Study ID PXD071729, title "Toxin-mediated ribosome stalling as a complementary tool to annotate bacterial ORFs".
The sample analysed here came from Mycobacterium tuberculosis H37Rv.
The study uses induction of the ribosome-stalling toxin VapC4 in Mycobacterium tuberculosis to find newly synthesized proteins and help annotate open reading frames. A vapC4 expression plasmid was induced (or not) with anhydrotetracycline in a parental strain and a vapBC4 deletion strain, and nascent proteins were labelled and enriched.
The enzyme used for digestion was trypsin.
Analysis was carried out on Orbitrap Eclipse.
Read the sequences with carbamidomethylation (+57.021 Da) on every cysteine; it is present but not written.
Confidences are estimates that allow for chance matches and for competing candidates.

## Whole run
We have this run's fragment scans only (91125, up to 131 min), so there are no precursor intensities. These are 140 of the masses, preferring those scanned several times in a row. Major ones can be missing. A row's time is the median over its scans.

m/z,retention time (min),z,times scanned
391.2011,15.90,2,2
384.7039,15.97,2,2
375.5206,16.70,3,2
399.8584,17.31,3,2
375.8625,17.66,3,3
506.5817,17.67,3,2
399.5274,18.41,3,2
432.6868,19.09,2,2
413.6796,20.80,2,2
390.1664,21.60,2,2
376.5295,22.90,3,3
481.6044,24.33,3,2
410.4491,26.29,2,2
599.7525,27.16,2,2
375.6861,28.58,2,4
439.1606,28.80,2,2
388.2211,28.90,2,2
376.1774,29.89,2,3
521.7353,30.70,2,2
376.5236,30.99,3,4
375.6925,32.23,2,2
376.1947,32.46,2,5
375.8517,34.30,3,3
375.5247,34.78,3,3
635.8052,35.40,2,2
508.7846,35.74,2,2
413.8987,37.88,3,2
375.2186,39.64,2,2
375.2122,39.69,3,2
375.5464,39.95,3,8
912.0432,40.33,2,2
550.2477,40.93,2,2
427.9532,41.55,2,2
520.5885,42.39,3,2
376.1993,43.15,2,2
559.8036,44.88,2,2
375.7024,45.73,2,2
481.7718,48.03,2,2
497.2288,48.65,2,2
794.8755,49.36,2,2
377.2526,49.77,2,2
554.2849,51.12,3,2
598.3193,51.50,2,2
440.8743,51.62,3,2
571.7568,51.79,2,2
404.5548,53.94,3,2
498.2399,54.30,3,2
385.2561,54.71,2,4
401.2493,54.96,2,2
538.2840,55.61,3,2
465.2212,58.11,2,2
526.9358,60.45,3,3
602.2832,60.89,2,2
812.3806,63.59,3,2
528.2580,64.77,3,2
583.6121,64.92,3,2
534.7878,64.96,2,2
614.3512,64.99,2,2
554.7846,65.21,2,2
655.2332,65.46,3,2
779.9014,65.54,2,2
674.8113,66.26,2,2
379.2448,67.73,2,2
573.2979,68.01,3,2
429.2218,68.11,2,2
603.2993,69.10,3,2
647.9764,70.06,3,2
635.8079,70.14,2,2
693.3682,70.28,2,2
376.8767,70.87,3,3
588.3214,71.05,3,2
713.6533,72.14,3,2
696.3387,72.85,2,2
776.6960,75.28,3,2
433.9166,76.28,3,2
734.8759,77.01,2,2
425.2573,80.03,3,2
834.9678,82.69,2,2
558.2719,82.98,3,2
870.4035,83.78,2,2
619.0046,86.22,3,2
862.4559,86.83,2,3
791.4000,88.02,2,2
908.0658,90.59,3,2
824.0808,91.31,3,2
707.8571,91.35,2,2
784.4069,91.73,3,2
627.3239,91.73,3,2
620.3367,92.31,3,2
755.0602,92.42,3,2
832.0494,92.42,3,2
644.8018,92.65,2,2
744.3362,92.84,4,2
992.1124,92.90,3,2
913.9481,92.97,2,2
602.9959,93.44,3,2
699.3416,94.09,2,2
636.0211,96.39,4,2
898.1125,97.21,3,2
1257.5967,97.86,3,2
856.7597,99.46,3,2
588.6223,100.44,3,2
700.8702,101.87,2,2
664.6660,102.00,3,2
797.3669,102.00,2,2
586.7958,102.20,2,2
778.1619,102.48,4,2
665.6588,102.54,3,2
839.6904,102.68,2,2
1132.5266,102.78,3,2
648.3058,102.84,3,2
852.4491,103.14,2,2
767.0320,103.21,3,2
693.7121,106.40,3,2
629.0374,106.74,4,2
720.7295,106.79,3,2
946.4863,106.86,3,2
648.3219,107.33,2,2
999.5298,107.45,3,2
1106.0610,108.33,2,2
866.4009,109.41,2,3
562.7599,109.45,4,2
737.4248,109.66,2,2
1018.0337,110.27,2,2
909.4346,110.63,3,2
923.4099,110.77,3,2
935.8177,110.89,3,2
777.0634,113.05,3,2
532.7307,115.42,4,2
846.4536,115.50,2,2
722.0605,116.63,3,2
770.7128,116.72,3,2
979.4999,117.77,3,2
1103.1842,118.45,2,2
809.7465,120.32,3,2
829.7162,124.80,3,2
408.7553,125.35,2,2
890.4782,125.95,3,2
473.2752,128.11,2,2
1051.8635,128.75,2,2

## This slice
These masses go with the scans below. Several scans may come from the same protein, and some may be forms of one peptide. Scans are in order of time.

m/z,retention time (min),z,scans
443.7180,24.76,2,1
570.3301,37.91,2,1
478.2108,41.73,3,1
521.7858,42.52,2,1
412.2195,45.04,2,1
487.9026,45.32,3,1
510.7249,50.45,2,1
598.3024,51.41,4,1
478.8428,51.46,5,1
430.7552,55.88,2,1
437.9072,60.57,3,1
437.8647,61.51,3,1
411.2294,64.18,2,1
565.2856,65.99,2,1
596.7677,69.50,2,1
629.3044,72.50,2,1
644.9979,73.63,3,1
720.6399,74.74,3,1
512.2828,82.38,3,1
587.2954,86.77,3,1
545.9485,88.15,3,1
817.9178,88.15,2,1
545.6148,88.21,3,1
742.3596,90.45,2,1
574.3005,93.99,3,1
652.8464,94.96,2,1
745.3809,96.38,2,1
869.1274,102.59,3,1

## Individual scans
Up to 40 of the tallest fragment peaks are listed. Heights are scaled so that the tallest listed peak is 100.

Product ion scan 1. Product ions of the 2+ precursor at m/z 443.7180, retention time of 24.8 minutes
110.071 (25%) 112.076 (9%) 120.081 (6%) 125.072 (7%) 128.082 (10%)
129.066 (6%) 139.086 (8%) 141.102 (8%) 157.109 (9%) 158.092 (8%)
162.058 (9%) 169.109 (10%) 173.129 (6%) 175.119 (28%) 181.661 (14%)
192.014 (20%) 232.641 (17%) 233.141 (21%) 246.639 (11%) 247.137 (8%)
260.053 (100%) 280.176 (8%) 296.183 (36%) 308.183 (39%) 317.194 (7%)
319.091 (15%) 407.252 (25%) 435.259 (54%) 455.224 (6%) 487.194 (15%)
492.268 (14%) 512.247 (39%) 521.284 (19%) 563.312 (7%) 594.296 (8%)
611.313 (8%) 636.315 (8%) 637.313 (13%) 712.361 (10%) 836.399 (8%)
Explained peaks: 157.11 y1-H2O | 158.09 y1-NH3 | 175.12 y1 | 512.25 y4 | 594.30 y5-NH3 | 611.31 y5 | 712.36 y6
Candidates: {"SSTVSSYR": "90%"}
Looks chimeric with: RPTHAQDGFAAR [z=3] - 317.19 y3 | 492.27 b4 | 521.28 y5 | 636.32 y6

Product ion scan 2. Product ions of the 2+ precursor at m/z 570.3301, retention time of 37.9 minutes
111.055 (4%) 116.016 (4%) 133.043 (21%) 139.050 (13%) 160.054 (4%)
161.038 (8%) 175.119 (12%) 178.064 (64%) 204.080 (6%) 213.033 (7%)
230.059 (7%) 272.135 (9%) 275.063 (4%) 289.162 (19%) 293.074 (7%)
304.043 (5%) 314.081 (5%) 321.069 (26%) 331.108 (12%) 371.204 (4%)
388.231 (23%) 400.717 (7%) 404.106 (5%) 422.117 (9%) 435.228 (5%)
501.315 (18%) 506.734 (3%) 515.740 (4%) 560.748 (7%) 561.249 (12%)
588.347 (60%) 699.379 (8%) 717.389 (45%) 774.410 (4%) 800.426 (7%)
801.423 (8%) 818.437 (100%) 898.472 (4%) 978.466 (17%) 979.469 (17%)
Explained peaks: 175.12 y1 | 898.47 y9
Candidates: {"LKDAGVVPNAR": "60%", "none of these": "40%"}
Looks chimeric with: CCTESLVNR [z=2] - 289.16 y2 | 321.07 b2 | 388.23 y3 | 422.12 b3 | 501.32 y4 | 588.35 y5 | 717.39 y6 | 818.44 y7 | 978.47 y8

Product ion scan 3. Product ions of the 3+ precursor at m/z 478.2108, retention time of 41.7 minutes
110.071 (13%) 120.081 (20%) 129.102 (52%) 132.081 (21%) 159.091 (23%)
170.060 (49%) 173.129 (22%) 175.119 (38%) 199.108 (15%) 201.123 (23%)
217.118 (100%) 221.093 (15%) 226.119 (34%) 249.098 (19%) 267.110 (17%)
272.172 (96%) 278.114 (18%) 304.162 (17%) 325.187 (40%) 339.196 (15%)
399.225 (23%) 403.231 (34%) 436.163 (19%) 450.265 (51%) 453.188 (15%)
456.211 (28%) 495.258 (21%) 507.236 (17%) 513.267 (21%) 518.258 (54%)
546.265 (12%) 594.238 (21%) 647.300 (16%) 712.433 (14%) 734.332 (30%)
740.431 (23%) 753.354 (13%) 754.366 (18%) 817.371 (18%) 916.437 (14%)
Explained peaks: 110.07 H immonium | 159.09 W immonium | 175.12 y1 | 304.16 y2 | 403.23 y3 | 453.19 b3 | 518.26 y4 | 647.30 y5 | 734.33 y6 | 817.37 y7-CH4SO | 916.44 y8-CH4SO
Candidates: {"WEHVM(+15.99)SEDVER": "99%"}

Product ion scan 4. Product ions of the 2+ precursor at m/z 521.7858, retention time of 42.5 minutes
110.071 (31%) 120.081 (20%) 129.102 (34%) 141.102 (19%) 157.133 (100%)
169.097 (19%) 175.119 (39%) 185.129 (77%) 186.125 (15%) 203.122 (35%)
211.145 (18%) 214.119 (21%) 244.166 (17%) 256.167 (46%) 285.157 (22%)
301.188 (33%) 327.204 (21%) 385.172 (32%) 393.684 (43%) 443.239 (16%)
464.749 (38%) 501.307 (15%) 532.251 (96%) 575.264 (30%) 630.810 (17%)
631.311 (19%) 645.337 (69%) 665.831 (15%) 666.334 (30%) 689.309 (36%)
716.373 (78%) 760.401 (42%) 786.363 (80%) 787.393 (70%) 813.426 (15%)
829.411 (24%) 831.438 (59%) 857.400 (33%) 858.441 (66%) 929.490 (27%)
Explained peaks: 157.13 a2 | 175.12 y1 | 185.13 b2 | 214.12 AAA internal | 256.17 b3 | 285.16 AAAA internal | 327.20 b4 | 532.25 y5 | 645.34 y6 | 716.37 y7 | 787.39 y8 | 858.44 y9 | 929.49 y10
Candidates: {"LAAAALGGNER": "99%"}

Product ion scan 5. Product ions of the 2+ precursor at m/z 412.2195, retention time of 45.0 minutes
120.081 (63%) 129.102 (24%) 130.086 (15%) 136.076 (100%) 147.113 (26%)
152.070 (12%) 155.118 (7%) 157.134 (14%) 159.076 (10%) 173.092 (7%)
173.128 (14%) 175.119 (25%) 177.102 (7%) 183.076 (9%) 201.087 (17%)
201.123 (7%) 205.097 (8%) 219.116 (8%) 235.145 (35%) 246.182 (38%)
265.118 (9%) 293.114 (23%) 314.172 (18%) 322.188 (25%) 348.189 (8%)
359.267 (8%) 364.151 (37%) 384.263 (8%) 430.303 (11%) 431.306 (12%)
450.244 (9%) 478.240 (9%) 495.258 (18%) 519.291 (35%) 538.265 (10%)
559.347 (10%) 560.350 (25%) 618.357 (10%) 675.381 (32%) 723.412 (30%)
Explained peaks: 120.08 F immonium | 129.10 y1-H2O | 130.09 y1-NH3 | 147.11 y1 | 348.19 y3 | 495.26 y4
Candidates: {"GASIFNSK": "90%"}

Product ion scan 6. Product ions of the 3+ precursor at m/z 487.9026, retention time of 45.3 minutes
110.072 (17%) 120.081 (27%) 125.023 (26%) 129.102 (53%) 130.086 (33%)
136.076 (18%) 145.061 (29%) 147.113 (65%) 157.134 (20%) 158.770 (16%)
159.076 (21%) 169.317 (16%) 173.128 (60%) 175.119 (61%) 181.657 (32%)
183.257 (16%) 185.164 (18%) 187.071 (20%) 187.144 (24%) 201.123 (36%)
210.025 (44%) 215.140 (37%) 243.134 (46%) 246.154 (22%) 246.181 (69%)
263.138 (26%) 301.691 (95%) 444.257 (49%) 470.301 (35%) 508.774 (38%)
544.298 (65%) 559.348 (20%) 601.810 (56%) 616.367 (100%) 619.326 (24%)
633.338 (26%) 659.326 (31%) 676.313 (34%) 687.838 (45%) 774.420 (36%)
Explained peaks: 145.06 b2 | 175.12 y1 | 301.69 y5 2+ | 444.26 y8 2+ | 508.77 y9 2+ | 544.30 y10 2+ | 601.81 y11 2+ | 659.33 y12 2+ | 687.84 y13 2+
Candidates: {"SGDDAEVADGLTRR": "99%"}

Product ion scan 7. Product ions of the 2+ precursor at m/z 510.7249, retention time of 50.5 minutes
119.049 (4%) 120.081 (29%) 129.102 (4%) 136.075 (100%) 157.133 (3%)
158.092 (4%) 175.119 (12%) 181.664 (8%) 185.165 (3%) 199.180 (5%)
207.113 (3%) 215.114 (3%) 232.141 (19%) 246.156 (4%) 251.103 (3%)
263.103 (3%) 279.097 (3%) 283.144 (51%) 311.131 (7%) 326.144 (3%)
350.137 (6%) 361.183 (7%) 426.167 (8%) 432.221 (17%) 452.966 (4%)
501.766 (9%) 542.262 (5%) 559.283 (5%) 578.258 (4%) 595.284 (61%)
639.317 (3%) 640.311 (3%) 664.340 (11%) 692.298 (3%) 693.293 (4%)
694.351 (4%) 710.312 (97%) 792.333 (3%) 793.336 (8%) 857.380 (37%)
Explained peaks: 120.08 F immonium | 136.08 Y immonium | 158.09 y1-NH3 | 175.12 y1 | 215.11 y2-NH3 | 232.14 y2 | 251.10 DY-CO internal | 263.10 FD internal | 279.10 DY internal | 283.14 a2 | 350.14 DYA internal | 361.18 y3 | 426.17 b3 | 432.22 y4 | 578.26 y5-NH3 | 595.28 y5 | 692.30 y6-H2O | 710.31 y6 | 857.38 y7
Candidates: {"YFDYAEGR": "99%"}

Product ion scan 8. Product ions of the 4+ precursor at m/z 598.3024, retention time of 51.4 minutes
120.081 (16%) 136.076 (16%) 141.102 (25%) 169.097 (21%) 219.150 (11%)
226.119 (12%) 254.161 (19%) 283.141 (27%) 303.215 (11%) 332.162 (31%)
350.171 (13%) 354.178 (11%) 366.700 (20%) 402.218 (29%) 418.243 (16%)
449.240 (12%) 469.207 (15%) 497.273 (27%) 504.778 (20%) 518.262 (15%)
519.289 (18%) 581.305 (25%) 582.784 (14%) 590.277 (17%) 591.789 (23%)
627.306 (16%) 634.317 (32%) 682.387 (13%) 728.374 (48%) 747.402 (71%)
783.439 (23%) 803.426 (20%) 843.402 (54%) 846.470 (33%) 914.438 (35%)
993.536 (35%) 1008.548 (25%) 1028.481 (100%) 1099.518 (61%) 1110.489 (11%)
Explained peaks: 136.08 Y immonium | 254.16 b2 | 366.70 b7 2+ | 402.22 b8 2+ | 497.27 PQTGI internal | 504.78 y9 2+ | 518.26 b10-H2O 2+ | 582.78 b11-H2O 2+ | 591.79 b11 2+ | 627.31 b12 2+ | 682.39 y6 | 783.44 y7 | 803.43 b8 | 1008.55 y9
Candidates: {"RPHIGGNAYSEAEPQTGIEVHK": "90%"}
Looks chimeric with: TTFVIDTDRK [z=2] - 303.22 y2 | 350.17 b3 | 418.24 y3 | 449.24 b4 | 519.29 y4 | 634.32 y5 | 747.40 y6 | 846.47 y7 | 993.54 y8

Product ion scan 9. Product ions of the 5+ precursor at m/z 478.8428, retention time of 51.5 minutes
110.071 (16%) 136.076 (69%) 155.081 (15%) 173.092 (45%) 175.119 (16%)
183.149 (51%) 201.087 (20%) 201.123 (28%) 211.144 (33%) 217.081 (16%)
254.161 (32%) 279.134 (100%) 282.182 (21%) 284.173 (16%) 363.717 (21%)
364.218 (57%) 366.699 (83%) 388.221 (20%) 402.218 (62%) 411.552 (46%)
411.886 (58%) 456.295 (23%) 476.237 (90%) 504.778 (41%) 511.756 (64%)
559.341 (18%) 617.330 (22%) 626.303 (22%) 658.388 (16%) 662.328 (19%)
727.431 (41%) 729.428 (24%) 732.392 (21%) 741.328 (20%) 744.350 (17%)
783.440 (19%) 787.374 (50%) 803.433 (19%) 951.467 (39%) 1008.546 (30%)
The same neutral mass as scan 8, at another charge and at about the same time. Shared peaks include scan 8's b2, b7 2+, b8, b8 2+, y7, y9 and y9 2+.
Explained peaks: 110.07 H immonium | 136.08 Y immonium | 254.16 b2 | 284.17 y2 | 366.70 b7 2+ | 402.22 b8 2+ | 504.78 y9 2+ | 732.39 b7 | 783.44 y7 | 803.43 b8 | 1008.55 y9
Candidates: {"RPHIGGNAYSEAEPQTGIEVHK": "90%"}

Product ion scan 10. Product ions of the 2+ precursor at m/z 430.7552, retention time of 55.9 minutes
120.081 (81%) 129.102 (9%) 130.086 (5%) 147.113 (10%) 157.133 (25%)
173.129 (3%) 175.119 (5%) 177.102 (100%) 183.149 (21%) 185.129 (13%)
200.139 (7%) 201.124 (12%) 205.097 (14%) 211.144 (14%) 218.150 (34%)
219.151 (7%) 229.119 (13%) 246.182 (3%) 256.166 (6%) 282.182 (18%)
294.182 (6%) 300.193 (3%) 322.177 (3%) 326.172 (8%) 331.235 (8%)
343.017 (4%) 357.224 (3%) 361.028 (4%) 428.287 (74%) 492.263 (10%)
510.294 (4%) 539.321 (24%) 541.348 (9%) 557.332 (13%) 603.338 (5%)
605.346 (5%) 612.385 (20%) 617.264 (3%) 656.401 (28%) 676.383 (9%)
Explained peaks: 157.13 a2 | 175.12 y1 | 185.13 b2 | 256.17 b3 | 357.22 y3-CH4SO | 492.26 y4 | 541.35 y5-CH4SO | 605.35 y5 | 612.39 y6-CH4SO | 676.38 y6
Candidates: {"ALAIAVM(+15.99)R": "90%"}
Looks chimeric with: GFVEPIAK [z=2] - 147.11 y1 | 205.10 b2 | 218.15 y2 | 331.24 y3 | 428.29 y4 | 557.33 y5 | 656.40 y6

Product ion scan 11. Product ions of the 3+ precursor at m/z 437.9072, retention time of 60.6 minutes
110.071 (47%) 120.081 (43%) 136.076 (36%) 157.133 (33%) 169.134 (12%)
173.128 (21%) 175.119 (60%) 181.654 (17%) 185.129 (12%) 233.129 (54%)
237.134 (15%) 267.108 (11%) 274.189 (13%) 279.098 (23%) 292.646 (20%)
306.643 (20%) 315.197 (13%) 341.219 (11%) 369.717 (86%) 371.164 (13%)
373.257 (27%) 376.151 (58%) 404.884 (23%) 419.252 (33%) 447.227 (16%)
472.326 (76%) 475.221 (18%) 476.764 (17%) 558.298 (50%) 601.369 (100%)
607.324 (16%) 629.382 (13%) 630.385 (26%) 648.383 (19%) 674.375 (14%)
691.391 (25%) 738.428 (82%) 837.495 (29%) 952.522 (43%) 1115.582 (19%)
Explained peaks: 110.07 H immonium | 136.08 Y immonium | 169.13 a2 | 175.12 y1 | 237.13 VH internal | 267.11 HE internal | 274.19 y2 | 279.10 YD internal | 369.72 y6 2+ | 373.26 y3 | 376.15 PYD internal | 404.88 y10 3+ | 419.25 y7 2+ | 447.23 a4 | 472.33 y4 | 475.22 b4 | 476.76 y8 2+ | 558.30 y9 2+ | 601.37 y5 | 738.43 y6 | 837.50 y7 | 952.52 y8 | 1115.58 y9
Candidates: {"VPYDVHEVVVR": "99%"}

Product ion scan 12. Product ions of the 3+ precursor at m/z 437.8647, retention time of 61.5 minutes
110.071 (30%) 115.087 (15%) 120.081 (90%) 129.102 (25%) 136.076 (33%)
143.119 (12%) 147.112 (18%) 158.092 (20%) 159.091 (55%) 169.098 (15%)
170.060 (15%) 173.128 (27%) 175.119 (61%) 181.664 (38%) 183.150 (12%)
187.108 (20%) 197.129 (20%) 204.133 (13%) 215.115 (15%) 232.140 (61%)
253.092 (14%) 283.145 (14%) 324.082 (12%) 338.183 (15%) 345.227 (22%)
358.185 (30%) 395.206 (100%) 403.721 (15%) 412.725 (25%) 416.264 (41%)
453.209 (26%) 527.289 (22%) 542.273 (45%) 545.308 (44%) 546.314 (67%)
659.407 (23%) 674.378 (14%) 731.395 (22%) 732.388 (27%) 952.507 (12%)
Explained peaks: 110.07 H immonium | 120.08 F immonium | 136.08 Y immonium | 158.09 y1-NH3 | 173.13 a2 | 175.12 y1 | 215.12 y2-NH3 | 232.14 y2 | 253.09 HD internal | 338.18 b3 | 395.21 y3 | 453.21 b4 | 542.27 y4
Candidates: {"SLHDMGEFYGR": "99%"}

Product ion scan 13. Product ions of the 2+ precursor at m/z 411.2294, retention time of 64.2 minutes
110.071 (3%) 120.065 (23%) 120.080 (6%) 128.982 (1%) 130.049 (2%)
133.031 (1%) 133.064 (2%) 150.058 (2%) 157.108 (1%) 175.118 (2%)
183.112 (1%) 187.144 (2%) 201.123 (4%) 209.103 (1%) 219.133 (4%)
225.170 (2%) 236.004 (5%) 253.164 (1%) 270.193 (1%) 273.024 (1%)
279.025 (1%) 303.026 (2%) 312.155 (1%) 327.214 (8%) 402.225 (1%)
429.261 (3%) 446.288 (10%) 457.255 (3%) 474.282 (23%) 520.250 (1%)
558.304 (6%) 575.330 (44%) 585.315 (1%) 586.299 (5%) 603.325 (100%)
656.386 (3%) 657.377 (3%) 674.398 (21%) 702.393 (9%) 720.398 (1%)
Explained peaks: 120.07 y1 | 120.08 F immonium | 201.12 y2-H2O | 219.13 y2 | 253.16 b2-NH3 | 270.19 b2 | 327.21 b3 | 402.23 precursor-H2O 2+ | 446.29 a4 | 457.26 b4-NH3 | 474.28 b4 | 575.33 a5 | 585.32 b5-H2O | 586.30 b5-NH3 | 603.33 b5 | 674.40 a6 | 702.39 b6
Candidates: {"RLGFEVT": "99%"}

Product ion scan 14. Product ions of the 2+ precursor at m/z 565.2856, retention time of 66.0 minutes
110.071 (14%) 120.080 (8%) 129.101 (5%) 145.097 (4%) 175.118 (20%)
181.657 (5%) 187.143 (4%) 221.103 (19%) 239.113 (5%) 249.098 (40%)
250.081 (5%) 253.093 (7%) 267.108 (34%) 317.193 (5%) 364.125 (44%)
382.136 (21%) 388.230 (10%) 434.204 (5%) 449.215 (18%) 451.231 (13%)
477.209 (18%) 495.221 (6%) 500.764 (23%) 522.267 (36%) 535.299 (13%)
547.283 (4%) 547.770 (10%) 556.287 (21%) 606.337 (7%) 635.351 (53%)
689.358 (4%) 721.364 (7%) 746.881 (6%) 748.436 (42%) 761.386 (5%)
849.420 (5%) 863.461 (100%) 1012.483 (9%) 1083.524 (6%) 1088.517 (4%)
Explained peaks: 110.07 H immonium | 120.08 F immonium | 175.12 y1 | 239.11 a2 | 249.10 b2-H2O | 253.09 HD internal | 267.11 b2 | 364.13 b3-H2O | 382.14 b3 | 434.20 y3-NH3 | 451.23 y3 | 477.21 b4-H2O | 495.22 b4 | 500.76 y8 2+ | 522.27 y4 | 635.35 y5 | 748.44 y6 | 863.46 y7
Candidates: {"EHDILAFER": "99%"}

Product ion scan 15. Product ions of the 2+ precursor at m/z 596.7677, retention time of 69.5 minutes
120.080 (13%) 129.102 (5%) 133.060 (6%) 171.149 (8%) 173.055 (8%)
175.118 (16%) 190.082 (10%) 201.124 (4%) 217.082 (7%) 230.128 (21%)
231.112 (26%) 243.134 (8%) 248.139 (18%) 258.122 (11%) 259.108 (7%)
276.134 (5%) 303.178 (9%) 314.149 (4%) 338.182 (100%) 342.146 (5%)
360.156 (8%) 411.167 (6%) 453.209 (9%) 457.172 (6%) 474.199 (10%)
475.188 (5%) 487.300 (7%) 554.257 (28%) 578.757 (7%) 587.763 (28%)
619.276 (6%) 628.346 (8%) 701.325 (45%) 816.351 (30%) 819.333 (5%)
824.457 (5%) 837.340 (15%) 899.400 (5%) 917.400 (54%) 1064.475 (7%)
Explained peaks: 120.08 F immonium | 175.12 y1 | 217.08 TD internal | 248.14 a2 | 258.12 b2-H2O | 259.11 b2-NH3 | 276.13 b2 | 338.18 y2 | 360.16 b3-NH3 | 453.21 y3 | 474.20 b4-H2O | 475.19 b4-NH3 | 554.26 y4 | 587.76 precursor-H2O 2+ | 701.33 y5 | 816.35 y6 | 837.34 b7-H2O | 917.40 y7 | 1064.48 y8
Candidates: {"QFTDFTDYR": "99%"}

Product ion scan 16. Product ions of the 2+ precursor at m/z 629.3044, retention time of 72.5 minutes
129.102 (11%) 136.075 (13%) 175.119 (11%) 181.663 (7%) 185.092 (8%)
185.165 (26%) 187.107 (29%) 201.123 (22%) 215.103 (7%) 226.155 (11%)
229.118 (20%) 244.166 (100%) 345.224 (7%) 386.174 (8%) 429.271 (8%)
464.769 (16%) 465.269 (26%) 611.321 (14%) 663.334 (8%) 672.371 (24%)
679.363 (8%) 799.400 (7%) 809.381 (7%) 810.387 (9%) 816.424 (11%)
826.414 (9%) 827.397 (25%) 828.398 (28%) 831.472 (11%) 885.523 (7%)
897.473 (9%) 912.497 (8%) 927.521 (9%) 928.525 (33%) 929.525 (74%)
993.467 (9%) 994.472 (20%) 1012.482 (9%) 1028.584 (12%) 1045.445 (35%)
Explained peaks: 129.10 y1-H2O | 185.17 a2 | 1045.45 y9
Candidates: {"IVDGSEFSEFK": "60%", "none of these": "40%"}

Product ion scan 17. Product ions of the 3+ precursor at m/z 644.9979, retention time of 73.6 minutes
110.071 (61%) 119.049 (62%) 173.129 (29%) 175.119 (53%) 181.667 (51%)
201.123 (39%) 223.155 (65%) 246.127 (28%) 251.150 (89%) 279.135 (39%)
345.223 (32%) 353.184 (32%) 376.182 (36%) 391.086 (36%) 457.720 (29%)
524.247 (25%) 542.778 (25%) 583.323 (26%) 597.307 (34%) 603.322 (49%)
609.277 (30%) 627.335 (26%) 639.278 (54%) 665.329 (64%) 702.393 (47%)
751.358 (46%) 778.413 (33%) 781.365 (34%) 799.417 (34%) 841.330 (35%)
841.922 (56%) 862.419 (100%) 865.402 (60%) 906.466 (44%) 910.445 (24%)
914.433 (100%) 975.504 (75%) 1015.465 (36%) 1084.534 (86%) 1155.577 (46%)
Explained peaks: 110.07 H immonium | 175.12 y1 | 223.16 a2 | 251.15 b2 | 345.22 y3 | 457.72 y8 2+ | 542.78 y10 2+ | 597.31 y5 | 665.33 b6 | 778.41 b7 | 799.42 y7 | 841.92 y16 2+ | 906.47 b9 | 914.43 y8 | 1084.53 y10 | 1155.58 y11
Candidates: {"HLAEVDLAGLDTTHDVAR": "99%"}

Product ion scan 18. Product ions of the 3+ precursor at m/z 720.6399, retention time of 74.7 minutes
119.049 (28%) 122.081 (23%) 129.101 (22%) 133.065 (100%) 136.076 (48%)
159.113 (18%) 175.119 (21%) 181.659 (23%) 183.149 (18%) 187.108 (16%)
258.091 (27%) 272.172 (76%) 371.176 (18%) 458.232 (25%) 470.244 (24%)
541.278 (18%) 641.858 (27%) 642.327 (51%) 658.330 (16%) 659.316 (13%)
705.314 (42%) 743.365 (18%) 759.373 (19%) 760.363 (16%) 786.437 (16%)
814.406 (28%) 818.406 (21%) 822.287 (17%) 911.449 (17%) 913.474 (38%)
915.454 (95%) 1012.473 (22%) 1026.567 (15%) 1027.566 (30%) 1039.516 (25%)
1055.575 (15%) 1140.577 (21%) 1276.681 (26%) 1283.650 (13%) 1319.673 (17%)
Explained peaks: 136.08 Y immonium | 175.12 y1 | 458.23 y8 2+ | 705.31 y6 | 818.41 y7 | 822.29 b7 | 915.45 y8
Candidates: {"FAEDDDEPYYPINTEADR": "90%"}

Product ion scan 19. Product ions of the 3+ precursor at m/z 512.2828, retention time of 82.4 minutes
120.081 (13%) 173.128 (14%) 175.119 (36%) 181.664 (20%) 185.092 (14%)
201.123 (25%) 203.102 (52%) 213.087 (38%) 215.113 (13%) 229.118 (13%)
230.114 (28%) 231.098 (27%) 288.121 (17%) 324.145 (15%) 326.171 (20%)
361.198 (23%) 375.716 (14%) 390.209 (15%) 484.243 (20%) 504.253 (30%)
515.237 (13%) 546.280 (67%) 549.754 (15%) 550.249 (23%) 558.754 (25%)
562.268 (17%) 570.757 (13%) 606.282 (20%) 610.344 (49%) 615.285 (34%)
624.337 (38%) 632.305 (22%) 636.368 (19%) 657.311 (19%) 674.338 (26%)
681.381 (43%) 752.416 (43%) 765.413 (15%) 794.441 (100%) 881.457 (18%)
Explained peaks: 175.12 y1 | 546.28 y10-H2O 2+ | 610.34 y5 | 636.37 b6-H2O | 681.38 y6 | 752.42 y7 | 765.41 b7-H2O | 881.46 y8
Candidates: {"QALLDLEAAGQLHR": "90%"}

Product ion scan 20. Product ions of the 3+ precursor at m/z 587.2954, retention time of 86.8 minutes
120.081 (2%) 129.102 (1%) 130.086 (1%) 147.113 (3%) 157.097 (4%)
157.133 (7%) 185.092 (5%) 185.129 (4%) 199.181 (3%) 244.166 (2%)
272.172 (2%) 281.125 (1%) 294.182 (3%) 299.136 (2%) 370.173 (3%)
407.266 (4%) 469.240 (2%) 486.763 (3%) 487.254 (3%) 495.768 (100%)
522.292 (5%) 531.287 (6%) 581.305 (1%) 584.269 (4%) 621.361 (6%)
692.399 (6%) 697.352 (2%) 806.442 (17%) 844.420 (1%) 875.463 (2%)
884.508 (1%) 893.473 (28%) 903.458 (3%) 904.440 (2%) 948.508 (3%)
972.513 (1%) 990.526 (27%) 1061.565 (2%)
Explained peaks: 272.17 y2 | 370.17 y3-NH3 | 581.31 y5
Candidates: {"YPQAELYDVVPPDPR at M+1": "40%", "none of these": "60%"}

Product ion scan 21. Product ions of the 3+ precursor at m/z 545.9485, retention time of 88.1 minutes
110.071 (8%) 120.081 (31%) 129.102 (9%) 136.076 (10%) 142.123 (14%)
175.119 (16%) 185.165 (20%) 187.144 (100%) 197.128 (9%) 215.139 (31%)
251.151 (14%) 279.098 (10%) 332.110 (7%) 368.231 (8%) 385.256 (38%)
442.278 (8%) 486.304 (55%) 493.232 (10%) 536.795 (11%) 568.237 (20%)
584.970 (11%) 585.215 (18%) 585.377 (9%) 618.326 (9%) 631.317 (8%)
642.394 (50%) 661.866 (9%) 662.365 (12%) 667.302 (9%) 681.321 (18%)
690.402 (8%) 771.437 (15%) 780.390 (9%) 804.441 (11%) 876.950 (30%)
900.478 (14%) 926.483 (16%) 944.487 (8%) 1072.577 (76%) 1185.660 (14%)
Explained peaks: 136.08 Y immonium | 175.12 y1 | 187.14 a2 | 197.13 b2-H2O | 215.14 b2 | 279.10 YD internal | 368.23 y3-NH3 | 385.26 y3 | 486.30 y4 | 493.23 b4 | 585.38 y5 | 642.39 y6 | 771.44 y7 | 900.48 y8
Candidates: {"TIYDLEEEGVTPLR at M+1": "99%"}

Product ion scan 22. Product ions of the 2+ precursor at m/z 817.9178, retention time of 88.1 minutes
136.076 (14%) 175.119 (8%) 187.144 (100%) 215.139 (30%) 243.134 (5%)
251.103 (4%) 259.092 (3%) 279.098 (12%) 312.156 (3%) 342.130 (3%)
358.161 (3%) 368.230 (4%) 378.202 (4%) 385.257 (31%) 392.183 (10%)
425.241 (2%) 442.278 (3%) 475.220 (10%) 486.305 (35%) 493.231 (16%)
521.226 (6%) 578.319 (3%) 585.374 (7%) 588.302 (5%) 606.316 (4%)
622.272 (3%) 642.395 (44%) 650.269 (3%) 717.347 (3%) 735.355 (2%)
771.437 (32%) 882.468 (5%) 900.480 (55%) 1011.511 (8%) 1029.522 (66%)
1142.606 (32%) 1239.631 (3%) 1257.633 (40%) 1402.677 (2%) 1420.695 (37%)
Explained peaks: 136.08 Y immonium | 175.12 y1 | 187.14 a2 | 215.14 b2 | 243.13 LE internal | 251.10 YD-CO internal | 259.09 EE internal | 279.10 YD internal | 358.16 DLE internal | 368.23 y3-NH3 | 378.20 b3 | 385.26 y3 | 392.18 IYD internal | 475.22 b4-H2O | 486.31 y4 | 493.23 b4 | 521.23 YDLE internal | 578.32 a5 | 585.37 y5 | 588.30 b5-H2O | 606.32 b5 | 642.40 y6 | 717.35 b6-H2O | 735.36 b6 | 771.44 y7 | 882.47 y8-H2O | 900.48 y8 | 1011.51 y9-H2O | 1029.52 y9 | 1142.61 y10 | 1239.63 y11-H2O | 1257.63 y11 | 1402.68 y12-H2O | 1420.70 y12
Candidates: {"TIYDLEEEGVTPLR": "99%"}

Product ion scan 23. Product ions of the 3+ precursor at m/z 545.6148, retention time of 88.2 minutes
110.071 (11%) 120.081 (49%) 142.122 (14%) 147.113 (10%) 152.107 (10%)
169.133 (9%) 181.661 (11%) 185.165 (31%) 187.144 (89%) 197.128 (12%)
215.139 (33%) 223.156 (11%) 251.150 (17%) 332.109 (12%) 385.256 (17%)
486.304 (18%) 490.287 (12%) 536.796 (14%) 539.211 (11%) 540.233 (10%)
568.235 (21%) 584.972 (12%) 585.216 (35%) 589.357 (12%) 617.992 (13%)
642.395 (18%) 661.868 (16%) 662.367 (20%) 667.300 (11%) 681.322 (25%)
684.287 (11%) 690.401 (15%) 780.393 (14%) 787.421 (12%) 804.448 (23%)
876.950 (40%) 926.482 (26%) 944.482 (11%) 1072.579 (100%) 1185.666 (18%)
The same neutral mass as scan 22, at another charge and at about the same time. Recurring here: scan 22's b2, y3, y4 and y6.
Explained peaks: 187.14 a2 | 197.13 b2-H2O | 215.14 b2 | 385.26 y3 | 486.30 y4 | 642.40 y6
Candidates: {"TIYDLEEEGVTPLR": "90%"}

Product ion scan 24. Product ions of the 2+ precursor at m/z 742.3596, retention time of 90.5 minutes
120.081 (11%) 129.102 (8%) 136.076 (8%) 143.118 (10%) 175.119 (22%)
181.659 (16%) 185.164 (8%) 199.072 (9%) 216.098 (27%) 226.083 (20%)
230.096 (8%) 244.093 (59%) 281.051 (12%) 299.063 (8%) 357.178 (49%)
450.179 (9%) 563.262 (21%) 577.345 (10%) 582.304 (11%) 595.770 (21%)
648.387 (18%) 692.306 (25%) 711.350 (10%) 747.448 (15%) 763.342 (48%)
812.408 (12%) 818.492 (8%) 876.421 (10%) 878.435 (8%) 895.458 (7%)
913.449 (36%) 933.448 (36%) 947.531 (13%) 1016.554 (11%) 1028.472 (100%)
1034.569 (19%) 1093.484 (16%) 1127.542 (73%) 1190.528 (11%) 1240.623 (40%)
Explained peaks: 136.08 Y immonium | 175.12 y1 | 216.10 a2 | 226.08 b2-H2O | 244.09 b2 | 357.18 b3 | 582.30 y4 | 711.35 y5 | 913.45 y7 | 1028.47 y8 | 1127.54 y9 | 1240.62 y10
Candidates: {"NELVDTTEMYLR": "99%"}

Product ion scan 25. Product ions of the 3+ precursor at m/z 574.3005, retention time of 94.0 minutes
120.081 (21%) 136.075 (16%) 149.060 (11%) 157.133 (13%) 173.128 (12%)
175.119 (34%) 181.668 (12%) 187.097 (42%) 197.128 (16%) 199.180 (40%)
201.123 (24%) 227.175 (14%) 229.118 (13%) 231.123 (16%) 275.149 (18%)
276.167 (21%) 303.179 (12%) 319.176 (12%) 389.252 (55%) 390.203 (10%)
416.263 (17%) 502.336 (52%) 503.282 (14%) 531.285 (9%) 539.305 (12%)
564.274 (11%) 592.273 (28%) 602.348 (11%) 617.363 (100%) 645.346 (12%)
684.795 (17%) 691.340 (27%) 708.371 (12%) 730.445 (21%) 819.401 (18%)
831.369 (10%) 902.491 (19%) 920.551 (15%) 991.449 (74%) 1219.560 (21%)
Explained peaks: 175.12 y1 | 197.13 a2 | 199.18 LI-CO internal | 201.12 DI-CO internal | 227.18 LI internal | 229.12 DI internal | 276.17 y2 | 389.25 y3 | 502.34 y4 | 564.27 a5 | 592.27 b5 | 617.36 y5 | 691.34 b6 | 730.45 y6 | 819.40 b7 | 902.49 y8 | 991.45 b9 | 1219.56 b11
Candidates: {"(-17.03)-QLTEHVQGDIDLITR": "99%"}

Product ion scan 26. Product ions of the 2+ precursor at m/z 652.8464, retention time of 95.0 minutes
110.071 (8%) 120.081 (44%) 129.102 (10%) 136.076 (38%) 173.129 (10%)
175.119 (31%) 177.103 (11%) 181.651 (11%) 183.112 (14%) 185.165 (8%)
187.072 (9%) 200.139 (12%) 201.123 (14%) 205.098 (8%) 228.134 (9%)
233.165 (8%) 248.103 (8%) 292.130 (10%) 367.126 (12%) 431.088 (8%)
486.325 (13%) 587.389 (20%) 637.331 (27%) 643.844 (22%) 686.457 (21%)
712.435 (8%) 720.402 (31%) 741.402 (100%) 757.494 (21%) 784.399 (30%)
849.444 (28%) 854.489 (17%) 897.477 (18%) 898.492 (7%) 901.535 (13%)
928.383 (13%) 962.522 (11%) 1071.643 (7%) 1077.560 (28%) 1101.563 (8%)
Explained peaks: 120.08 F immonium | 175.12 y1 | 200.14 a2 | 228.13 b2 | 643.84 precursor-H2O 2+ | 720.40 y6 | 849.44 y7 | 962.52 y8 | 1077.56 y9
Candidates: {"QVDIEGFELVR": "99%"}

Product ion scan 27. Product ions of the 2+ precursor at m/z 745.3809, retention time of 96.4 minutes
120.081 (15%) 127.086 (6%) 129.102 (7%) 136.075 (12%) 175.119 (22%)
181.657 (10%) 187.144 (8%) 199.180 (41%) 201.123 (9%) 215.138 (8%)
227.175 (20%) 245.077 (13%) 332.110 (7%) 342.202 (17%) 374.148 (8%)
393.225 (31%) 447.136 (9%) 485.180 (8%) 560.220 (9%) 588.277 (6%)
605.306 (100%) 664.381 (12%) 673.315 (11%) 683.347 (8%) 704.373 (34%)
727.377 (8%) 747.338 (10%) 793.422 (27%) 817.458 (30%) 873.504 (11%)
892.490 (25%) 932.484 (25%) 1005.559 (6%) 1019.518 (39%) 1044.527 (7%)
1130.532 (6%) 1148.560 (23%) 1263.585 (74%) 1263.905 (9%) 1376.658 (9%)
Explained peaks: 120.08 F immonium | 175.12 y1 | 199.18 a2 | 227.18 b2 | 245.08 DE internal | 332.11 DES internal | 342.20 b3 | 393.23 y3 | 447.14 DESD internal | 588.28 y5-NH3 | 605.31 y5 | 704.37 y6 | 817.46 y7 | 932.48 y8 | 1019.52 y9 | 1148.56 y10 | 1263.59 y11 | 1376.66 y12
Candidates: {"ILDESDLVPDAFR": "99%"}

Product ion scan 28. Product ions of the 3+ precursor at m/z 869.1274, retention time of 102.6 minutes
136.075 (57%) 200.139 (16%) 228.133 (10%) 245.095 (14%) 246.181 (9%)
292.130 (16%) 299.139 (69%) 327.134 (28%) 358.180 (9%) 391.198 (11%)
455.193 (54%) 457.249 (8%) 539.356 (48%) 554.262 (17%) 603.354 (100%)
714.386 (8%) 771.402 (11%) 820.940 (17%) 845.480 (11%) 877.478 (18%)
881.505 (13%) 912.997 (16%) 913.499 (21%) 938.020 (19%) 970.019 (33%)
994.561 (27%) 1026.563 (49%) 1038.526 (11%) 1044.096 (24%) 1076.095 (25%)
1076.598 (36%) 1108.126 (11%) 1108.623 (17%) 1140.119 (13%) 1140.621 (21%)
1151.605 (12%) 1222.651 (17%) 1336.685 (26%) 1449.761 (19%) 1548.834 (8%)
Explained peaks: 136.08 Y immonium | 200.14 QV-CO internal | 228.13 QV internal | 245.10 PM(+15.99) internal | 246.18 y2 | 292.13 YQ internal | 299.14 a2 | 327.13 b2 | 358.18 PM(+15.99)L internal | 391.20 YQV internal | 455.19 b3 | 457.25 PM(+15.99)LV internal | 539.36 y5-CH4SO | 554.26 b4 | 603.35 y5 | 771.40 y14 2+ | 820.94 y15 2+ | 845.48 y16-CH4SO 2+ | 877.48 y16 2+ | 913.00 y17 2+ | 913.50 y17 2+ isotope | 938.02 y18-CH4SO 2+ | 970.02 y18 2+ | 994.56 y19-CH4SO 2+ | 1026.56 y19 2+ | 1044.10 y20-CH4SO 2+ | 1076.10 y20 2+ | 1076.60 y20 2+ isotope | 1108.13 y21-CH4SO 2+ | 1108.62 y21-CH4SO 2+ isotope | 1140.12 y21 2+ | 1140.62 y21 2+ isotope
Candidates: {"YYQVLNALVDRPEALAADPM(+15.99)LVK": "90%"}

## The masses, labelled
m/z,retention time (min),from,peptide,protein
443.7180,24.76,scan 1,SSTVSSYR,adi
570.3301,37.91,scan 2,LKDAGVVPNAR (uncertain),"ideR, if the peptide is right"
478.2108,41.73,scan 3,WEHVM(+15.99)SEDVER,ideR
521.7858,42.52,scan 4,LAAAALGGNER,accD1
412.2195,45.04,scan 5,GASIFNSK,adi
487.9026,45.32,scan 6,SGDDAEVADGLTRR,DUF3263 domain-containing protein (P96276)
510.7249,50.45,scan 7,YFDYAEGR,glf
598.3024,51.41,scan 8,RPHIGGNAYSEAEPQTGIEVHK,glf
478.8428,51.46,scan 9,RPHIGGNAYSEAEPQTGIEVHK,glf
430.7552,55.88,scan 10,ALAIAVM(+15.99)R,ideR
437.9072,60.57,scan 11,VPYDVHEVVVR,accD1
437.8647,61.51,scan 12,SLHDMGEFYGR,adi
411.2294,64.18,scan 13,RLGFEVT,DUF3263 domain-containing protein (P96276)
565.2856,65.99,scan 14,EHDILAFER,DUF3263 domain-containing protein (P96276)
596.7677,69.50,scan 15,QFTDFTDYR,glf
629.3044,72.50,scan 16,IVDGSEFSEFK (uncertain),"accD1, if the peptide is right"
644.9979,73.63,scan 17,HLAEVDLAGLDTTHDVAR,adi
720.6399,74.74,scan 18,FAEDDDEPYYPINTEADR,glf
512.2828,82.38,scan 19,QALLDLEAAGQLHR,adi
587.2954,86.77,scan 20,YPQAELYDVVPPDPR at M+1 (only a guess),"accD1, if the peptide is right"
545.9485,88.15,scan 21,TIYDLEEEGVTPLR at M+1,ideR
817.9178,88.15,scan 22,TIYDLEEEGVTPLR,ideR
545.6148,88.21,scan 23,TIYDLEEEGVTPLR,ideR
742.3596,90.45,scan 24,NELVDTTEMYLR,ideR
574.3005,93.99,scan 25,(-17.03)-QLTEHVQGDIDLITR,ideR
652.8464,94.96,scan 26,QVDIEGFELVR,adi
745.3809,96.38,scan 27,ILDESDLVPDAFR,adi
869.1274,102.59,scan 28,YYQVLNALVDRPEALAADPM(+15.99)LVK,DUF3263 domain-containing protein (P96276)

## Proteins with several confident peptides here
- Scans 1, 5, 12, 17, 19, 26 and 27: 7 peptides of Probable amino acid decarboxylase (adi, I6X4K0). These scans cover residues 39-56, 315-333, 443-456, 622-632 and 657-677 of its 947 residues.
- Scans 3, 10, 21, 22, 23, 24 and 25: 5 peptides of Iron-dependent repressor IdeR (ideR, P9WMH1). These scans cover residues 2-27, 70-77, 104-114 and 169-183 of its 230 residues. Scan 2 may belong here too.
- Scans 4 and 11: 2 peptides of Biotin-dependent 3-methylcrotonyl-coenzyme A carboxylase beta1 subunit (accD1, I6YDK7). These scans cover residues 27-37 and 293-303 of its 529 residues. Scans 16 and 20 may belong here too.
- Scans 6, 13, 14 and 28: 4 peptides of DUF3263 domain-containing protein (Rv0430, P96276). These scans cover residues 11-33, 57-79 and 96-102 of its 102 residues.
- Scans 7, 8, 9, 15 and 18: 4 peptides of UDP-galactopyranose mutase (glf, P9WIQ1). These scans cover residues 40-61, 80-88, 250-257 and 319-336 of its 399 residues.